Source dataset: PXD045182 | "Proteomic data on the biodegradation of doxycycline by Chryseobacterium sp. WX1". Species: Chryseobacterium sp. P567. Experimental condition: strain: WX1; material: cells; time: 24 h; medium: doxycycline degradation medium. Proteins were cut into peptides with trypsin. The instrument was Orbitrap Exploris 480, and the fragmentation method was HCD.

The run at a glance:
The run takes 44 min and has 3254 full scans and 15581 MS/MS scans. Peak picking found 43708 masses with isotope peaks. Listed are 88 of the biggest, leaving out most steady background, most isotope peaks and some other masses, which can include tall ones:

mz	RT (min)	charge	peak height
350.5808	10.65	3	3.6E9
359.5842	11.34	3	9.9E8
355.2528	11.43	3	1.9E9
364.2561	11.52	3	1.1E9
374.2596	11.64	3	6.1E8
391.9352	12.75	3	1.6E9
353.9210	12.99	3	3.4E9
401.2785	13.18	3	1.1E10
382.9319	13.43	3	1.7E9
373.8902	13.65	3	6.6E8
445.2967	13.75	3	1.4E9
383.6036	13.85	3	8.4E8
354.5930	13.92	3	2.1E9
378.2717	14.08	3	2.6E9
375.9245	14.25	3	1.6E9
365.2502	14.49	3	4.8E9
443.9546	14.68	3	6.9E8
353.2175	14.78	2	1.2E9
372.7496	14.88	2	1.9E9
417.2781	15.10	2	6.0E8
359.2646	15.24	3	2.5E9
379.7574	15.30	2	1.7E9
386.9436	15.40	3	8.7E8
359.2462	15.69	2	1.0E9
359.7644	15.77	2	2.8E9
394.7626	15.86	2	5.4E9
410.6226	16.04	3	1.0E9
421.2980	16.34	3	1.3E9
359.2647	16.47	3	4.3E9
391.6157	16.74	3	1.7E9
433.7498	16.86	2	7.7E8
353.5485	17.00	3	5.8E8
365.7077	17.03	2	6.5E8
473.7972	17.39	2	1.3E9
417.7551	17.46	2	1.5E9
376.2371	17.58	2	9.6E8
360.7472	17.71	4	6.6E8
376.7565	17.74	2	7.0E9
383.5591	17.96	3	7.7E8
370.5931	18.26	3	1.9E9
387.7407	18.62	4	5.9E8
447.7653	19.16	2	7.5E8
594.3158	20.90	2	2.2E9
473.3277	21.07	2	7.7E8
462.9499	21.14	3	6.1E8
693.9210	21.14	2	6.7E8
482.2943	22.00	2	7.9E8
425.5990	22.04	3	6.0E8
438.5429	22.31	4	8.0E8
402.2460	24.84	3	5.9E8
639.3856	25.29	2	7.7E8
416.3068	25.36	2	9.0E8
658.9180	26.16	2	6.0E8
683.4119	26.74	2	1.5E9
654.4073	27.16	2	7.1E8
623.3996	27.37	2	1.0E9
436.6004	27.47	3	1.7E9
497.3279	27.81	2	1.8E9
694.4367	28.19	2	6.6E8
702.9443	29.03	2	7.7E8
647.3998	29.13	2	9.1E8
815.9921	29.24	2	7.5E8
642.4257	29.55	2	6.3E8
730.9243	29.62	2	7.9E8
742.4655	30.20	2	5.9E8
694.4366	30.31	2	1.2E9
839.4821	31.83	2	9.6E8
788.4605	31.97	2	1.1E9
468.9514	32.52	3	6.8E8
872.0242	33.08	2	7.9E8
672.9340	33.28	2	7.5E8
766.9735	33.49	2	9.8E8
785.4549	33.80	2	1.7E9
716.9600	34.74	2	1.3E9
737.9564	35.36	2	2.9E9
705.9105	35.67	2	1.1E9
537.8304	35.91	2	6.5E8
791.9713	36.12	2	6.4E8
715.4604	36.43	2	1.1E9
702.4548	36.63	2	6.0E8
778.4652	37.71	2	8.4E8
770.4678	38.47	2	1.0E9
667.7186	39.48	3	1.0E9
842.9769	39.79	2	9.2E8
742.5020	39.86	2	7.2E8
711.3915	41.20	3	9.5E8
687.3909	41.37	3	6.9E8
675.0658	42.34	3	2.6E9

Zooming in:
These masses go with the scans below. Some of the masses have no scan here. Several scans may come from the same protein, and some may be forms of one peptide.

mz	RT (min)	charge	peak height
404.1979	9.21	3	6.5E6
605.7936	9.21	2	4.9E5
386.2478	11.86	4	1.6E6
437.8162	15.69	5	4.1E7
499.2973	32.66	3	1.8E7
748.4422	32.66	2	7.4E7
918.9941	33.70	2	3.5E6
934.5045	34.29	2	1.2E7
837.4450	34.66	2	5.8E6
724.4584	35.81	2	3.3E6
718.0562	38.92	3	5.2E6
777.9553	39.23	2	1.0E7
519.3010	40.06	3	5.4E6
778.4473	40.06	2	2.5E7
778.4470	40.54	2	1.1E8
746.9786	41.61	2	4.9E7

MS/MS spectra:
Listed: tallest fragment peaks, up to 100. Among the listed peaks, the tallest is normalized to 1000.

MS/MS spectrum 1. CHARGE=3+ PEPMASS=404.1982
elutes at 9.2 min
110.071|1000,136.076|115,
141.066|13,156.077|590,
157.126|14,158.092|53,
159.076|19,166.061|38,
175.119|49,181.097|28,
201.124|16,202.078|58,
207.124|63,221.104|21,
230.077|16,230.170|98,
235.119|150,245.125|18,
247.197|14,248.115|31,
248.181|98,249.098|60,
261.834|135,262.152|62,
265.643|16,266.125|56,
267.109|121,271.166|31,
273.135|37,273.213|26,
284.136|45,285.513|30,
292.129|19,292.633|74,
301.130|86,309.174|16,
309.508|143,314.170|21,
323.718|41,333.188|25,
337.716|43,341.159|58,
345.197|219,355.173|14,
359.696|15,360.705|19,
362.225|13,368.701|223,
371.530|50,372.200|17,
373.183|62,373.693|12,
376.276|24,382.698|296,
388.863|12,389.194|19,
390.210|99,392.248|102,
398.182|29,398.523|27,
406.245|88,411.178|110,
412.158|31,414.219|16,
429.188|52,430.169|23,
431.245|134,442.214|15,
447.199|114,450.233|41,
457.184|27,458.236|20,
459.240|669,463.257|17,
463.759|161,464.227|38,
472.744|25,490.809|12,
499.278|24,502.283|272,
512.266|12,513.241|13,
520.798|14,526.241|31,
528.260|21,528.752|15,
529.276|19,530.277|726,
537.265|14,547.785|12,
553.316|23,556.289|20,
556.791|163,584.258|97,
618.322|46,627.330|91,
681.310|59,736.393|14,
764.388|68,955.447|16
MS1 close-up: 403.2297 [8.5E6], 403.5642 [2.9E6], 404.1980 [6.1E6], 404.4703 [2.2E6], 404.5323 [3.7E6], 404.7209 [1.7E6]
Ion assignments:
156.077  y1 +H
284.136  y2 +Q
447.199  y3 +Y
584.258  y4 +H
292.633  y4++
681.310  y5 +P
341.159  y5++
345.197  b1 +[+229.1629]-D
459.240  b2 +N
530.277  b3 +A
627.330  b4 +P
764.388  b5 +H
382.698  b5++
464.227  b6++ +Y
528.260  b7++ +Q
266.125  y2-H2O
267.109  y2-NH3
429.188  y3-H2O
430.169  y3-NH3
442.214  b2-NH3
512.266  b3-H2O
373.693  b5-H2O++
431.245  a2
502.283  a3
736.393  a5
398.523  precursor-NH3+++
207.124  internal PH-CO
235.119  internal PH
273.135  internal HY-CO
292.129  internal YQ
301.130  internal HY
398.182  internal PHY
526.241  internal PHYQ
110.071  H immonium
136.076  Y immonium
230.170  whole tag
Top candidate: [+229.1629]-DNAPHYQH
How sure: 0.99
Other contenders: none close
From: GDP-perosamine synthase (EU348_05020, A0A411DJP1, Chryseobacterium indologenes)

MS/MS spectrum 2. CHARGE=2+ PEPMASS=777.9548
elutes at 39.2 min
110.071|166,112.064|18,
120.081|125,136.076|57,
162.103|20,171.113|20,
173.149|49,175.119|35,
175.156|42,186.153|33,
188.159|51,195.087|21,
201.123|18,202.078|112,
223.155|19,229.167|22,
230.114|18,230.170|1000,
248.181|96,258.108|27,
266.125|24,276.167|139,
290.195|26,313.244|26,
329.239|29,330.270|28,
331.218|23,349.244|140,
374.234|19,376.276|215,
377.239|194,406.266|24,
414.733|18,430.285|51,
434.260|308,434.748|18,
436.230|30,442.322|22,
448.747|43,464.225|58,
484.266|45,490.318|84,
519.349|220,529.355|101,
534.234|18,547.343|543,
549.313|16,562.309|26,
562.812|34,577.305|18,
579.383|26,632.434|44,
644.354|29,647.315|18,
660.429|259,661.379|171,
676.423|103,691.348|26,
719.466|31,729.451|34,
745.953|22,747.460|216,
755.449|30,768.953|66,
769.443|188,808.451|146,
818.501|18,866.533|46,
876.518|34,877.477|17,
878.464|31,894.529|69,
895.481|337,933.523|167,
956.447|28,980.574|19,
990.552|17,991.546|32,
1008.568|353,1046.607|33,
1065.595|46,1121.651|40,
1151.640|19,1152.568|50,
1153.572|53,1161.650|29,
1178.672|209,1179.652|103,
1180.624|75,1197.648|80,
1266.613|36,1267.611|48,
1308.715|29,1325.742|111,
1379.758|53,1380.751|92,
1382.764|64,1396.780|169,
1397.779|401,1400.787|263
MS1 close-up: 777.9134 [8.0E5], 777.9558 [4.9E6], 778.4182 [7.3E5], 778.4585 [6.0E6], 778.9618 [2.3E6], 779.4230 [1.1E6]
Ion assignments:
376.276  y1 +K[+229.1629]
490.318  y2 +N
661.379  y4 +NG
808.451  y5 +F
895.481  y6 +S
1121.651  y8 +IL
1178.672  y9 +G
377.239  b1 +[+229.1629]-F
434.260  b2 +G
547.343  b3 +I
660.429  b4 +L
747.460  b5 +S
894.529  b6 +F
1008.568  b7 +N
1065.595  b8 +G
644.354  y4-NH3
877.477  y6-H2O
878.464  y6-NH3
1161.650  y9-NH3
729.451  b5-H2O
876.518  b6-H2O
990.552  b7-H2O
991.546  b7-NH3
349.244  a1
406.266  a2
519.349  a3
632.434  a4
719.466  a5
866.533  a6
980.574  a7
768.953  precursor-H2O++
769.443  precursor-NH3++
171.113  internal GI
201.123  internal LS
120.081  F immonium
230.170  whole tag
Top candidate: [+229.1629]-FGILSFNGNK[+229.1629]
How sure: 0.99
Other contenders: none close
From: GDP-perosamine synthase (EU348_05020, A0A411DJP1, Chryseobacterium indologenes)

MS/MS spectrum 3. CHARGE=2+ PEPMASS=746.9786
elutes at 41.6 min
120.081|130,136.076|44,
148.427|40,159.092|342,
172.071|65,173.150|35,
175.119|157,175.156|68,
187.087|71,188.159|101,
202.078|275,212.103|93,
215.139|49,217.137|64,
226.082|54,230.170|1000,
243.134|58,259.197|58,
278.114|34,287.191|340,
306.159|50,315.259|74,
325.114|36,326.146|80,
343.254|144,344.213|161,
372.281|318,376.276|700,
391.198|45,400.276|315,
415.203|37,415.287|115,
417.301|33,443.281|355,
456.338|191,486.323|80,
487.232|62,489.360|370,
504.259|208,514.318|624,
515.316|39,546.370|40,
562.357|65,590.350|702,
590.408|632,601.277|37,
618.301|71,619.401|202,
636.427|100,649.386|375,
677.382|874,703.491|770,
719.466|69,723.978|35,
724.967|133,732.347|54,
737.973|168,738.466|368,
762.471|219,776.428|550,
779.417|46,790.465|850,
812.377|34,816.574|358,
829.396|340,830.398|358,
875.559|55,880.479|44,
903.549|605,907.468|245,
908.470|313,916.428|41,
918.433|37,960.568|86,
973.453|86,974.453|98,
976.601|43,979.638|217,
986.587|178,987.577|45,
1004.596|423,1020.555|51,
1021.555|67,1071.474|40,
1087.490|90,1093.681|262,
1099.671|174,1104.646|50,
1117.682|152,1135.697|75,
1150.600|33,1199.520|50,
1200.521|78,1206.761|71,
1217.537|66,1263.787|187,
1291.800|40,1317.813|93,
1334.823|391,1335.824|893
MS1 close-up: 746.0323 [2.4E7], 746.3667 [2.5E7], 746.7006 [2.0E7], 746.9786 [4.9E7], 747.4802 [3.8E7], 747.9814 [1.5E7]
Ion assignments:
376.276  y1 +K[+229.1629]
489.360  y2 +L
590.408  y3 +T
703.491  y4 +L
816.574  y5 +I
979.638  y6 +Y
1093.681  y7 +N
1206.761  y8 +L
287.191  b1 +[+229.1629]-G
400.276  b2 +L
514.318  b3 +N
677.382  b4 +Y
790.465  b5 +I
903.549  b6 +L
1004.596  b7 +T
1117.682  b8 +L
986.587  b7-H2O
987.577  b7-NH3
1099.671  b8-H2O
259.197  a1
372.281  a2
486.323  a3
649.386  a4
762.471  a5
875.559  a6
976.601  a7
737.973  precursor-H2O++
738.466  precursor-NH3++
215.139  internal LT
278.114  internal NY
391.198  internal LNY
136.076  Y immonium
230.170  whole tag
Top candidate: [+229.1629]-GLNYILTLK[+229.1629]
How sure: 0.99
Other contenders: none close
From: N-acetylmuramoyl-L-alanine amidase (EU348_12515, A0A411DU74, Chryseobacterium indologenes)

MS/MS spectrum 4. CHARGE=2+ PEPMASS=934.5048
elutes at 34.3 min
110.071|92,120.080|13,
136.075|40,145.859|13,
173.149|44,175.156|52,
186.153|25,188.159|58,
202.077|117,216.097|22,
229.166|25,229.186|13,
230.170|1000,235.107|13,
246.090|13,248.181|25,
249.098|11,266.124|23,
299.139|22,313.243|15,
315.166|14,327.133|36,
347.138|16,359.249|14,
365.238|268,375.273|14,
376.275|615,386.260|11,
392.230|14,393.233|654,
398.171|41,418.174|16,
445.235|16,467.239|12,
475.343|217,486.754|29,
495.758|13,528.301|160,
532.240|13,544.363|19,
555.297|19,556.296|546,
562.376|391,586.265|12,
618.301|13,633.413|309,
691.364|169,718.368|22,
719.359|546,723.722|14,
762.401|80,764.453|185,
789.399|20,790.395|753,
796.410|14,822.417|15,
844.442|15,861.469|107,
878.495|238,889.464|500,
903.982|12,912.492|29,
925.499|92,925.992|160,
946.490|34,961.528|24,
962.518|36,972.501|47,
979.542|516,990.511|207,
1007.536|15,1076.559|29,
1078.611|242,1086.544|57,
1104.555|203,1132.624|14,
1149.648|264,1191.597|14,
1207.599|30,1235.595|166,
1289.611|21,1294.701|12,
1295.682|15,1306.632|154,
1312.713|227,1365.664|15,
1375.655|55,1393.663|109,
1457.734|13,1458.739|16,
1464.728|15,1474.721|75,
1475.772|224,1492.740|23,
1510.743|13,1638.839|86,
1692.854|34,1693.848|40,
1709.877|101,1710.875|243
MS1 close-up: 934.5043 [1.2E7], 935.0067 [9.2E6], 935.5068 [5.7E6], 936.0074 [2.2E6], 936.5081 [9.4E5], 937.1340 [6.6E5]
Ion assignments:
376.275  y1 +K[+229.1629]
475.343  y2 +V
562.376  y3 +S
633.413  y4 +A
764.453  y5 +M
878.495  y6 +N
979.542  y7 +T
1078.611  y8 +V
1149.648  y9 +A
1312.713  y10 +Y
1475.772  y11 +Y
393.233  b1 +[+229.1629]-Y
556.296  b2 +Y
719.359  b3 +Y
790.395  b4 +A
889.464  b5 +V
990.511  b6 +T
1104.555  b7 +N
1235.595  b8 +M
1306.632  b9 +A
1393.663  b10 +S
1492.740  b11 +V
359.249  y1-NH3
544.363  y3-H2O
861.469  y6-NH3
961.528  y7-H2O
962.518  y7-NH3
1132.624  y9-NH3
1294.701  y10-H2O
1295.682  y10-NH3
1458.739  y11-NH3
972.501  b6-H2O
1086.544  b7-H2O
1289.611  b9-NH3
1375.655  b10-H2O
1474.721  b11-H2O
365.238  a1
528.301  a2
691.364  a3
762.401  a4
1076.559  a7
1207.599  a8
1365.664  a10
1464.728  a11
925.499  precursor-H2O++
925.992  precursor-NH3++
216.097  internal TN
235.107  internal YA
246.090  internal NM
299.139  internal YY-CO
315.166  internal VTN
327.133  internal YY
347.138  internal TNM
398.171  internal YYA
418.174  internal TNMA
136.075  Y immonium
230.170  whole tag
Top candidate: [+229.1629]-YYYAVTNMASVK[+229.1629]
How sure: 0.99
Other contenders: none close
From: N-acetylmuramoyl-L-alanine amidase (EU348_12515, A0A411DU74, Chryseobacterium indologenes)

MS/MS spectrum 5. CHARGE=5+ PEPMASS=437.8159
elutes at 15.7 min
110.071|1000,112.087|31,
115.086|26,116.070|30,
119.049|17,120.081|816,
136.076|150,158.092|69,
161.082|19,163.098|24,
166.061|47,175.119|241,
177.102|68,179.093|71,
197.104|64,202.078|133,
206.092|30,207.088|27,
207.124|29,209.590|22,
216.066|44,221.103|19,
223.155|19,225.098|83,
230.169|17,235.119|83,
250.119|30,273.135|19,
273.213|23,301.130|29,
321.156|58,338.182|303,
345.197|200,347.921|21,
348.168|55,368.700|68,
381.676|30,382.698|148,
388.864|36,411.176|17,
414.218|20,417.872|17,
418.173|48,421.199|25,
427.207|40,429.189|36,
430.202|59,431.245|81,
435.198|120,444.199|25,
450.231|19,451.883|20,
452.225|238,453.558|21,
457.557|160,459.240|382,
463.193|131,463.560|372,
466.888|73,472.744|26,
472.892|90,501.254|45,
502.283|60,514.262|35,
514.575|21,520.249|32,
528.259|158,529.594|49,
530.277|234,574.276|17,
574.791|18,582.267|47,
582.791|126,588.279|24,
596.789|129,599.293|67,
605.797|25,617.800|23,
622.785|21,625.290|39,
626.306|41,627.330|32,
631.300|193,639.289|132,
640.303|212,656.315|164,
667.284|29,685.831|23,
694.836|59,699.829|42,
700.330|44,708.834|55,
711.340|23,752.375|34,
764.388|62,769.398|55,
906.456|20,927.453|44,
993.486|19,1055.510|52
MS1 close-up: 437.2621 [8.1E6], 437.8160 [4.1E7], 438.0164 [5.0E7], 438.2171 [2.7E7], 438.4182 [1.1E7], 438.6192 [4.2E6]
Relative to scan 1, this peptide measures about 974.47 Da heavier. Shared peaks include that scan's b1, b2, b3, b4, b5, b5++ and b7++.
Ion assignments:
175.119  y1 +R
338.182  y2 +Y
452.225  y3 +N
599.293  y4 +F
656.315  y5 +G
769.398  y6 +I
906.456  y7 +H
993.486  y8 +S
711.340  y11++ +YQH
520.249  y12+++ +H
345.197  b1 +[+229.1629]-D
459.240  b2 +N
530.277  b3 +A
627.330  b4 +P
764.388  b5 +H
382.698  b5++
927.453  b6 +Y
1055.510  b7 +Q
528.259  b7++
596.789  b8++ +H
640.303  b9++ +S
427.207  b9+++
708.834  b10++ +H
472.892  b10+++
529.594  b12+++ +IG
158.092  y1-NH3
321.156  y2-NH3
161.082  y2-NH3++
435.198  y3-NH3
582.267  y4-NH3
639.289  y5-NH3
752.375  y6-NH3
588.279  b8-NH3++
631.300  b9-H2O++
699.829  b10-H2O++
431.245  a2
502.283  a3
197.104  internal HS-CO
207.088  internal HS-H2O
207.124  internal PH-CO
225.098  internal HS
235.119  internal PH
273.135  internal HY-CO
301.130  internal HY
429.189  internal HYQ
110.071  H immonium
112.087  R-NH3 immonium
120.081  F immonium
136.076  Y immonium
230.169  whole tag
700.330  b10-H2O++ iso1
Top candidate: [+229.1629]-DNAPHYQHSHIGFNYR
How sure: 0.99
Other contenders: none close
From: GDP-perosamine synthase (EU348_05020, A0A411DJP1, Chryseobacterium indologenes)

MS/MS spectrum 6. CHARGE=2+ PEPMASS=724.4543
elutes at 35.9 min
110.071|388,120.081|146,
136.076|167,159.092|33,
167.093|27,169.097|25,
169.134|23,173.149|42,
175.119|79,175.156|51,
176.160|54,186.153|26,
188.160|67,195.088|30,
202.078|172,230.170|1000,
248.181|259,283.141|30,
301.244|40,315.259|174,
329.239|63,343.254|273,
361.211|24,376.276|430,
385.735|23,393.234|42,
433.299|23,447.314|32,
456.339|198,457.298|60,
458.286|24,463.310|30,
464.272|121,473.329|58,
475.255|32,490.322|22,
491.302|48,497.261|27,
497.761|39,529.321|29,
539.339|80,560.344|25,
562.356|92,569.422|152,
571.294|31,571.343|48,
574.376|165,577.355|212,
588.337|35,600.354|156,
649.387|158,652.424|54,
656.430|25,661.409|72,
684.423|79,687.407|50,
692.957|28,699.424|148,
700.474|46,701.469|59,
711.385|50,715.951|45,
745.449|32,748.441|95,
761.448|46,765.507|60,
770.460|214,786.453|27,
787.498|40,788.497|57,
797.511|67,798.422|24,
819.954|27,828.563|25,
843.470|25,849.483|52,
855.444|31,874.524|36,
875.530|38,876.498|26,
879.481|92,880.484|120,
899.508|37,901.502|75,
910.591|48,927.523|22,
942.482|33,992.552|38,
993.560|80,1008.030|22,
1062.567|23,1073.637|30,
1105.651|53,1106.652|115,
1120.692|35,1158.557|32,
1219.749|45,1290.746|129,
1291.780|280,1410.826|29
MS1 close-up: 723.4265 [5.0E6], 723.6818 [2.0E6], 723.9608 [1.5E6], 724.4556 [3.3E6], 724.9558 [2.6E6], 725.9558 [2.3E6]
Ion assignments:
376.276  y1 +K[+229.1629]
574.376  y3 +PT
661.409  y4 +S
748.441  y5 +S
879.481  y6 +M
1105.651  y8 +LL
343.254  b1 +[+229.1629]-I
456.339  b2 +L
569.422  b3 +L
787.498  b5 +MS
874.524  b6 +S
315.259  a1
230.170  whole tag
875.530  b6 iso1
Top candidate: [+229.1629]-ILLMSSPTK[+229.1629]
How sure: 0.99
Other contenders: none close
From: N-acetylmuramoyl-L-alanine amidase (EU348_12515, A0A411DU74, Chryseobacterium indologenes)

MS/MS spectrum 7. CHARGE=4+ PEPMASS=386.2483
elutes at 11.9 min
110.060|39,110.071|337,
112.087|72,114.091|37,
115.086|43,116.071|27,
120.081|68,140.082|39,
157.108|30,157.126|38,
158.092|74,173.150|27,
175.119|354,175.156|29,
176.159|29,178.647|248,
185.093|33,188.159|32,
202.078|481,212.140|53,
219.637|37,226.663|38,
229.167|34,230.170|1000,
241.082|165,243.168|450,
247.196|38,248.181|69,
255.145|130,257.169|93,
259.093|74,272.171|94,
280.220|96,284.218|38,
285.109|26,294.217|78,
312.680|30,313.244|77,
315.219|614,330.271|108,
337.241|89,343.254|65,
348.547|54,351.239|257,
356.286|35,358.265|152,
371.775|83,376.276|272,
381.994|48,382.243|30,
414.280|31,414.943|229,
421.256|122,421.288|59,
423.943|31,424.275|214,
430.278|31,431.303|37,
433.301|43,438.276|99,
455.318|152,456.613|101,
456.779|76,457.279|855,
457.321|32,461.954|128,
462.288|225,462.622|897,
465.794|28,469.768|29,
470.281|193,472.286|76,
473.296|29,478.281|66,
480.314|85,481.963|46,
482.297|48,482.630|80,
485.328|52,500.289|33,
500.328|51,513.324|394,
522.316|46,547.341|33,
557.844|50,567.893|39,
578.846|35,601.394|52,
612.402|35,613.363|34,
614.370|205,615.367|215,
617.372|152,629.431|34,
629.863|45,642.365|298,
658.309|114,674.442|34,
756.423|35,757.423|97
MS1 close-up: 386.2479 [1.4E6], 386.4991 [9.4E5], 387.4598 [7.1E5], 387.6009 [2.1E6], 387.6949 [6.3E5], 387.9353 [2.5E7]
Ion assignments:
175.119  y1 +R
272.171  y2 +P
629.431  y3 +K[+229.1629]
315.219  y3++
421.256  y5++ +PD
478.281  y6++ +N
294.217  b1++ +[+229.1629]-K[+229.1629]
351.239  b2++ +N
457.279  b4++ +PD
424.275  b5+++ +K[+229.1629]
157.108  y1-H2O
158.092  y1-NH3
255.145  y2-NH3
612.402  y3-NH3
469.768  y6-NH3++
381.994  precursor-NH3++++
112.087  R-NH3 immonium
230.170  whole tag
382.243  precursor-NH3++++ iso1
Top candidate: [+229.1629]-K[+229.1629]NPDK[+229.1629]PR
How sure: 0.95
Other contenders: none close
From: Methionine synthase (EG352_17565, A0A4U8VNU1, Chryseobacterium indologenes)

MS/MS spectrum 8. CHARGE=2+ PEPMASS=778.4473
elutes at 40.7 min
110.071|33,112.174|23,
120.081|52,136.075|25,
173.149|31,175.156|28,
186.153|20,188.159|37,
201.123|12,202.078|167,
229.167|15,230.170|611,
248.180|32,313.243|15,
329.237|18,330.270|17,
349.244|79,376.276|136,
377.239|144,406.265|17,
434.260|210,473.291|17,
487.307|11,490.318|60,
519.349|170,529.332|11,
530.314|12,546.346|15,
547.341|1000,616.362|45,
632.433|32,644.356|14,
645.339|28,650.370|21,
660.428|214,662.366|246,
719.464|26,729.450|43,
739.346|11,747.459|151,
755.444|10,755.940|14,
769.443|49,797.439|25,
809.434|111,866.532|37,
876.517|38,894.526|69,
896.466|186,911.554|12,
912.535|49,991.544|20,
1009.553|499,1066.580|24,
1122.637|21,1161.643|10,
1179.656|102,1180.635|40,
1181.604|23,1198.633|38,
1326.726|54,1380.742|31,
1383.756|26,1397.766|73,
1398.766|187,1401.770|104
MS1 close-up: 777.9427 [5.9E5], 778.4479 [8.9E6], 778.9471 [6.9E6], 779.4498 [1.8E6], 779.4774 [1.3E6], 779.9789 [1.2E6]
Compared with scan 2, this peptide measures about 0.99 Da heavier. Shared peaks include that scan's b1, b2, b3, b4, b5, b6, y1 and y2. Moved by the same mass: scan 2's b7 to 1009.553, b8 to 1066.580, y4 to 662.366, y5 to 809.434, y6 to 896.466.
Ion assignments:
376.276  y1 +K[+229.1629]
490.318  y2 +N
662.366  y4 +N[+0.9840]G
809.434  y5 +F
896.466  y6 +S
1122.637  y8 +IL
1179.656  y9 +G
377.239  b1 +[+229.1629]-F
434.260  b2 +G
547.341  b3 +I
660.428  b4 +L
747.459  b5 +S
894.526  b6 +F
1009.553  b7 +N[+0.9840]
1066.580  b8 +G
473.291  y2-NH3
530.314  y3-NH3
644.356  y4-H2O
645.339  y4-NH3
1161.643  y9-H2O
529.332  b3-H2O
729.450  b5-H2O
876.517  b6-H2O
991.544  b7-H2O
349.244  a1
406.265  a2
519.349  a3
632.433  a4
719.464  a5
866.532  a6
769.443  precursor-H2O++
201.123  internal LS
120.081  F immonium
230.170  whole tag
Top candidate: [+229.1629]-FGILSFN[+0.9840]GNK[+229.1629]
How sure: 0.95
Other contenders: none close
From: GDP-perosamine synthase (EU348_05020, A0A411DJP1, Chryseobacterium indologenes)

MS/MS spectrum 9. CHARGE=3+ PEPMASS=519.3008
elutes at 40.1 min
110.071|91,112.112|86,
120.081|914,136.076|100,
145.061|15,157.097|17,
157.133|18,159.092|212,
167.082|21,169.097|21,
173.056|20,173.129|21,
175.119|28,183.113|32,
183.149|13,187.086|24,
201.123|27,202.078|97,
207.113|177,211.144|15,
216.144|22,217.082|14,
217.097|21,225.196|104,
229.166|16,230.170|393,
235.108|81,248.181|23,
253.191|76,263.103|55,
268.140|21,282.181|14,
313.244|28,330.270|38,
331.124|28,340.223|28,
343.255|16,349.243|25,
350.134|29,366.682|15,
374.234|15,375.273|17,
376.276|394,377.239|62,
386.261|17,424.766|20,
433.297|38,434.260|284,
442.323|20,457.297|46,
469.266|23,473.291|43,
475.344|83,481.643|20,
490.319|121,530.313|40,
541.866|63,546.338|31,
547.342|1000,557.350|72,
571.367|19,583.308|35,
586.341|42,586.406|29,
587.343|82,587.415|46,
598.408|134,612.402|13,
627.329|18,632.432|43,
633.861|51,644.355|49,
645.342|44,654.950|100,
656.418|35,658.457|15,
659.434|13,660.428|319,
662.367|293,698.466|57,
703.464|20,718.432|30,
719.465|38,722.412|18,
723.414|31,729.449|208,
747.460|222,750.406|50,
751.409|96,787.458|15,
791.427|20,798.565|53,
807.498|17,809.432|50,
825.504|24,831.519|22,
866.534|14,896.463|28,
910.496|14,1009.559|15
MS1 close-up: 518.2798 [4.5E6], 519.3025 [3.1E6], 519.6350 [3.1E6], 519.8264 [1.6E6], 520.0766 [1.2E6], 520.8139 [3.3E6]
Same neutral mass as scan 8, at another charge. Recurring here: that scan's b4, b5, b7, y1, y2, y4, y5 and y6.
Ion assignments:
376.276  y1 +K[+229.1629]
490.319  y2 +N
662.367  y4 +N[+0.9840]G
809.432  y5 +F
896.463  y6 +S
377.239  b1 +[+229.1629]-F
434.260  b2 +G
547.342  b3 +I
660.428  b4 +L
747.460  b5 +S
1009.559  b7 +FN[+0.9840]
473.291  y2-NH3
530.313  y3-NH3
644.355  y4-H2O
645.342  y4-NH3
729.449  b5-H2O
349.243  a1
632.432  a4
719.465  a5
145.061  internal N[+0.9840]G-CO
173.056  internal N[+0.9840]G
173.129  internal LS-CO
183.113  internal LS-H2O
201.123  internal LS
207.113  internal SF-CO
217.097  internal SF-H2O
235.108  internal SF
263.103  internal FN[+0.9840]
350.134  internal SFN[+0.9840]
120.081  F immonium
230.170  whole tag
Top candidate: [+229.1629]-FGILSFN[+0.9840]GNK[+229.1629]
How sure: 0.95
Other contenders: none close
From: GDP-perosamine synthase (EU348_05020, A0A411DJP1, Chryseobacterium indologenes)

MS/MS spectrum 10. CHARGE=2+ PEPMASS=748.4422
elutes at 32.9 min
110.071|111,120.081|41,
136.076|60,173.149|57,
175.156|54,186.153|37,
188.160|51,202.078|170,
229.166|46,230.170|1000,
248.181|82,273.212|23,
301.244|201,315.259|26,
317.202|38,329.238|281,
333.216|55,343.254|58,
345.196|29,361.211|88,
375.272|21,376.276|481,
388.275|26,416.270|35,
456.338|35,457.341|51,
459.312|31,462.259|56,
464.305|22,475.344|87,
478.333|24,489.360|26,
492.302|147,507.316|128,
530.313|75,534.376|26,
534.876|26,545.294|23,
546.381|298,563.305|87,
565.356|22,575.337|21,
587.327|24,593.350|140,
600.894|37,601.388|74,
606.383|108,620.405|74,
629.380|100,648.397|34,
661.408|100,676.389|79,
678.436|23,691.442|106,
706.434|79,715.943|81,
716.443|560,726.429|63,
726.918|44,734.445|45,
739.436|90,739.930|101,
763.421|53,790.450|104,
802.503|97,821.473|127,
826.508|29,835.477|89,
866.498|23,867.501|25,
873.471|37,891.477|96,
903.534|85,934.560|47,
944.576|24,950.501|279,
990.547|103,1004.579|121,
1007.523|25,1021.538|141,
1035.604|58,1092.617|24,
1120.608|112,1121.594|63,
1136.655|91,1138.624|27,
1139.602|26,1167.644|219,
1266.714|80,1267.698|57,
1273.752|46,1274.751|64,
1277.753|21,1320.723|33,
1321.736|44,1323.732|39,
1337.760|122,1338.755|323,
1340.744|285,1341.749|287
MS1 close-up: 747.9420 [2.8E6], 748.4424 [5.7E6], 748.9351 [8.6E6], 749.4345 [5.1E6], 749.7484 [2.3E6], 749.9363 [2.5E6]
Ion assignments:
376.276  y1 +K[+229.1629]
475.344  y2 +V
546.381  y3 +A
661.408  y4 +D
790.450  y5 +E
903.534  y6 +L
1004.579  y7 +T
1167.644  y8 +Y
329.238  b1 +[+229.1629]-V
492.302  b2 +Y
593.350  b3 +T
706.434  b4 +L
835.477  b5 +E
950.501  b6 +D
1021.538  b7 +A
1120.608  b8 +V
575.337  b3-H2O
301.244  a1
464.305  a2
565.356  a3
678.436  a4
1092.617  a8
739.436  precursor-H2O++
739.930  precursor-NH3++
136.076  Y immonium
230.170  whole tag
Top candidate: [+229.1629]-VYTLEDAVK[+229.1629]
How sure: 0.99
Other contenders: none close
From: N-acetylmuramoyl-L-alanine amidase (EU348_12515, A0A411DU74, Chryseobacterium indologenes)

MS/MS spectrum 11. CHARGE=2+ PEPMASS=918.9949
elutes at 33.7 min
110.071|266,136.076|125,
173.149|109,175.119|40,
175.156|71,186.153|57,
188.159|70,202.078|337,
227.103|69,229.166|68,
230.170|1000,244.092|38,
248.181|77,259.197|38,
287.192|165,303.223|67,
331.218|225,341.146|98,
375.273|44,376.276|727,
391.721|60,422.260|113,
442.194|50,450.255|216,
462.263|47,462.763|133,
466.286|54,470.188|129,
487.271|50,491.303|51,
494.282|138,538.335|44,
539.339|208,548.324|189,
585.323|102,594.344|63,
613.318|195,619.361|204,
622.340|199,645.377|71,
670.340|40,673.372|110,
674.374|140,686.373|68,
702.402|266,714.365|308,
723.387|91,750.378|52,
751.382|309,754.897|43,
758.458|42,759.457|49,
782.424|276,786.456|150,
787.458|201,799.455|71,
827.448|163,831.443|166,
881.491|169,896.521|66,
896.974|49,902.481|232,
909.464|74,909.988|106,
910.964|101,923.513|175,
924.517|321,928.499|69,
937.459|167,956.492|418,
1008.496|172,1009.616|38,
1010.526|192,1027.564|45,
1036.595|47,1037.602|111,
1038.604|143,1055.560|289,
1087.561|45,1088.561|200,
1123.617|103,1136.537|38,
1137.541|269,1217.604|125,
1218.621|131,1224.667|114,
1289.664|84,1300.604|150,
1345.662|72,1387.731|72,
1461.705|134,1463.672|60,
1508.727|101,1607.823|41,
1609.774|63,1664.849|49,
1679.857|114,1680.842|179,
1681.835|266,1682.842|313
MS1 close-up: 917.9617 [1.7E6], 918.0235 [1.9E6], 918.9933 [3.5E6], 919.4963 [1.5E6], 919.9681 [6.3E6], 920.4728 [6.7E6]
Ion assignments:
376.276  y1 +K[+229.1629]
491.303  y2 +D
548.324  y3 +G
619.361  y4 +A
782.424  y5 +Y
881.491  y6 +V
1010.526  y7 +E
1123.617  y8 +I
1224.667  y9 +T
1387.731  y10 +Y
287.192  b1 +[+229.1629]-G
450.255  b2 +Y
613.318  b3 +Y
714.365  b4 +T
827.448  b5 +I
956.492  b6 +E
1055.560  b7 +V
1218.621  b8 +Y
1289.664  b9 +A
1461.705  b11 +GD
259.197  a1
422.260  a2
585.323  a3
686.373  a4
799.455  a5
928.499  a6
1027.564  a7
909.988  precursor-H2O++
244.092  internal AGD
136.076  Y immonium
230.170  whole tag
Top candidate: [+229.1629]-GYYTIEVYAGDK[+229.1629]
How sure: 0.99
Other contenders: none close
From: N-acetylmuramoyl-L-alanine amidase (EU348_12515, A0A411DU74, Chryseobacterium indologenes)

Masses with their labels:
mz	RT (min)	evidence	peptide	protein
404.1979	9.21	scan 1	[+229.1629]-DNAPHYQH	GDP-perosamine synthase (A0A411DJP1)
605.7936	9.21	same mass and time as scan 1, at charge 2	[+229.1629]-DNAPHYQH	GDP-perosamine synthase (A0A411DJP1)
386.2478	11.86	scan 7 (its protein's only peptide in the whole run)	[+229.1629]-K[+229.1629]NPDK[+229.1629]PR	Methionine synthase (A0A4U8VNU1) (rests on one peptide)
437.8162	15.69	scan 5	[+229.1629]-DNAPHYQHSHIGFNYR	GDP-perosamine synthase (A0A411DJP1)
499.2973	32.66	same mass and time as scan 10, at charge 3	[+229.1629]-VYTLEDAVK[+229.1629]	N-acetylmuramoyl-L-alanine amidase (A0A411DU74)
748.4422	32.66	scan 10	[+229.1629]-VYTLEDAVK[+229.1629]	N-acetylmuramoyl-L-alanine amidase (A0A411DU74)
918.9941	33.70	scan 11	[+229.1629]-GYYTIEVYAGDK[+229.1629]	N-acetylmuramoyl-L-alanine amidase (A0A411DU74)
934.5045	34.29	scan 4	[+229.1629]-YYYAVTNMASVK[+229.1629]	N-acetylmuramoyl-L-alanine amidase (A0A411DU74)
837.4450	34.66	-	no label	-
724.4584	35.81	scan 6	[+229.1629]-ILLMSSPTK[+229.1629]	N-acetylmuramoyl-L-alanine amidase (A0A411DU74)
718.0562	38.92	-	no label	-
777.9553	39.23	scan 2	[+229.1629]-FGILSFNGNK[+229.1629]	GDP-perosamine synthase (A0A411DJP1)
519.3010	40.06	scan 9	[+229.1629]-FGILSFN[+0.9840]GNK[+229.1629]	GDP-perosamine synthase (A0A411DJP1)
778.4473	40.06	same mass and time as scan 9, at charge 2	[+229.1629]-FGILSFN[+0.9840]GNK[+229.1629]	GDP-perosamine synthase (A0A411DJP1)
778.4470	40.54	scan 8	[+229.1629]-FGILSFN[+0.9840]GNK[+229.1629]	GDP-perosamine synthase (A0A411DJP1)
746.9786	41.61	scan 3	[+229.1629]-GLNYILTLK[+229.1629]	N-acetylmuramoyl-L-alanine amidase (A0A411DU74)

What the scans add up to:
- Scans 1, 2, 5, 8 and 9: 3 peptides of GDP-perosamine synthase (EU348_05020, A0A411DJP1, Chryseobacterium indologenes). These scans cover residues 182-191 and 221-236 of its 378 residues.
- Scans 3, 4, 6, 10 and 11: 5 peptides of N-acetylmuramoyl-L-alanine amidase (EU348_12515, A0A411DU74, Chryseobacterium indologenes). These scans cover residues 272-280, 290-298, 305-316, 345-356 and 386-394 of its 414 residues.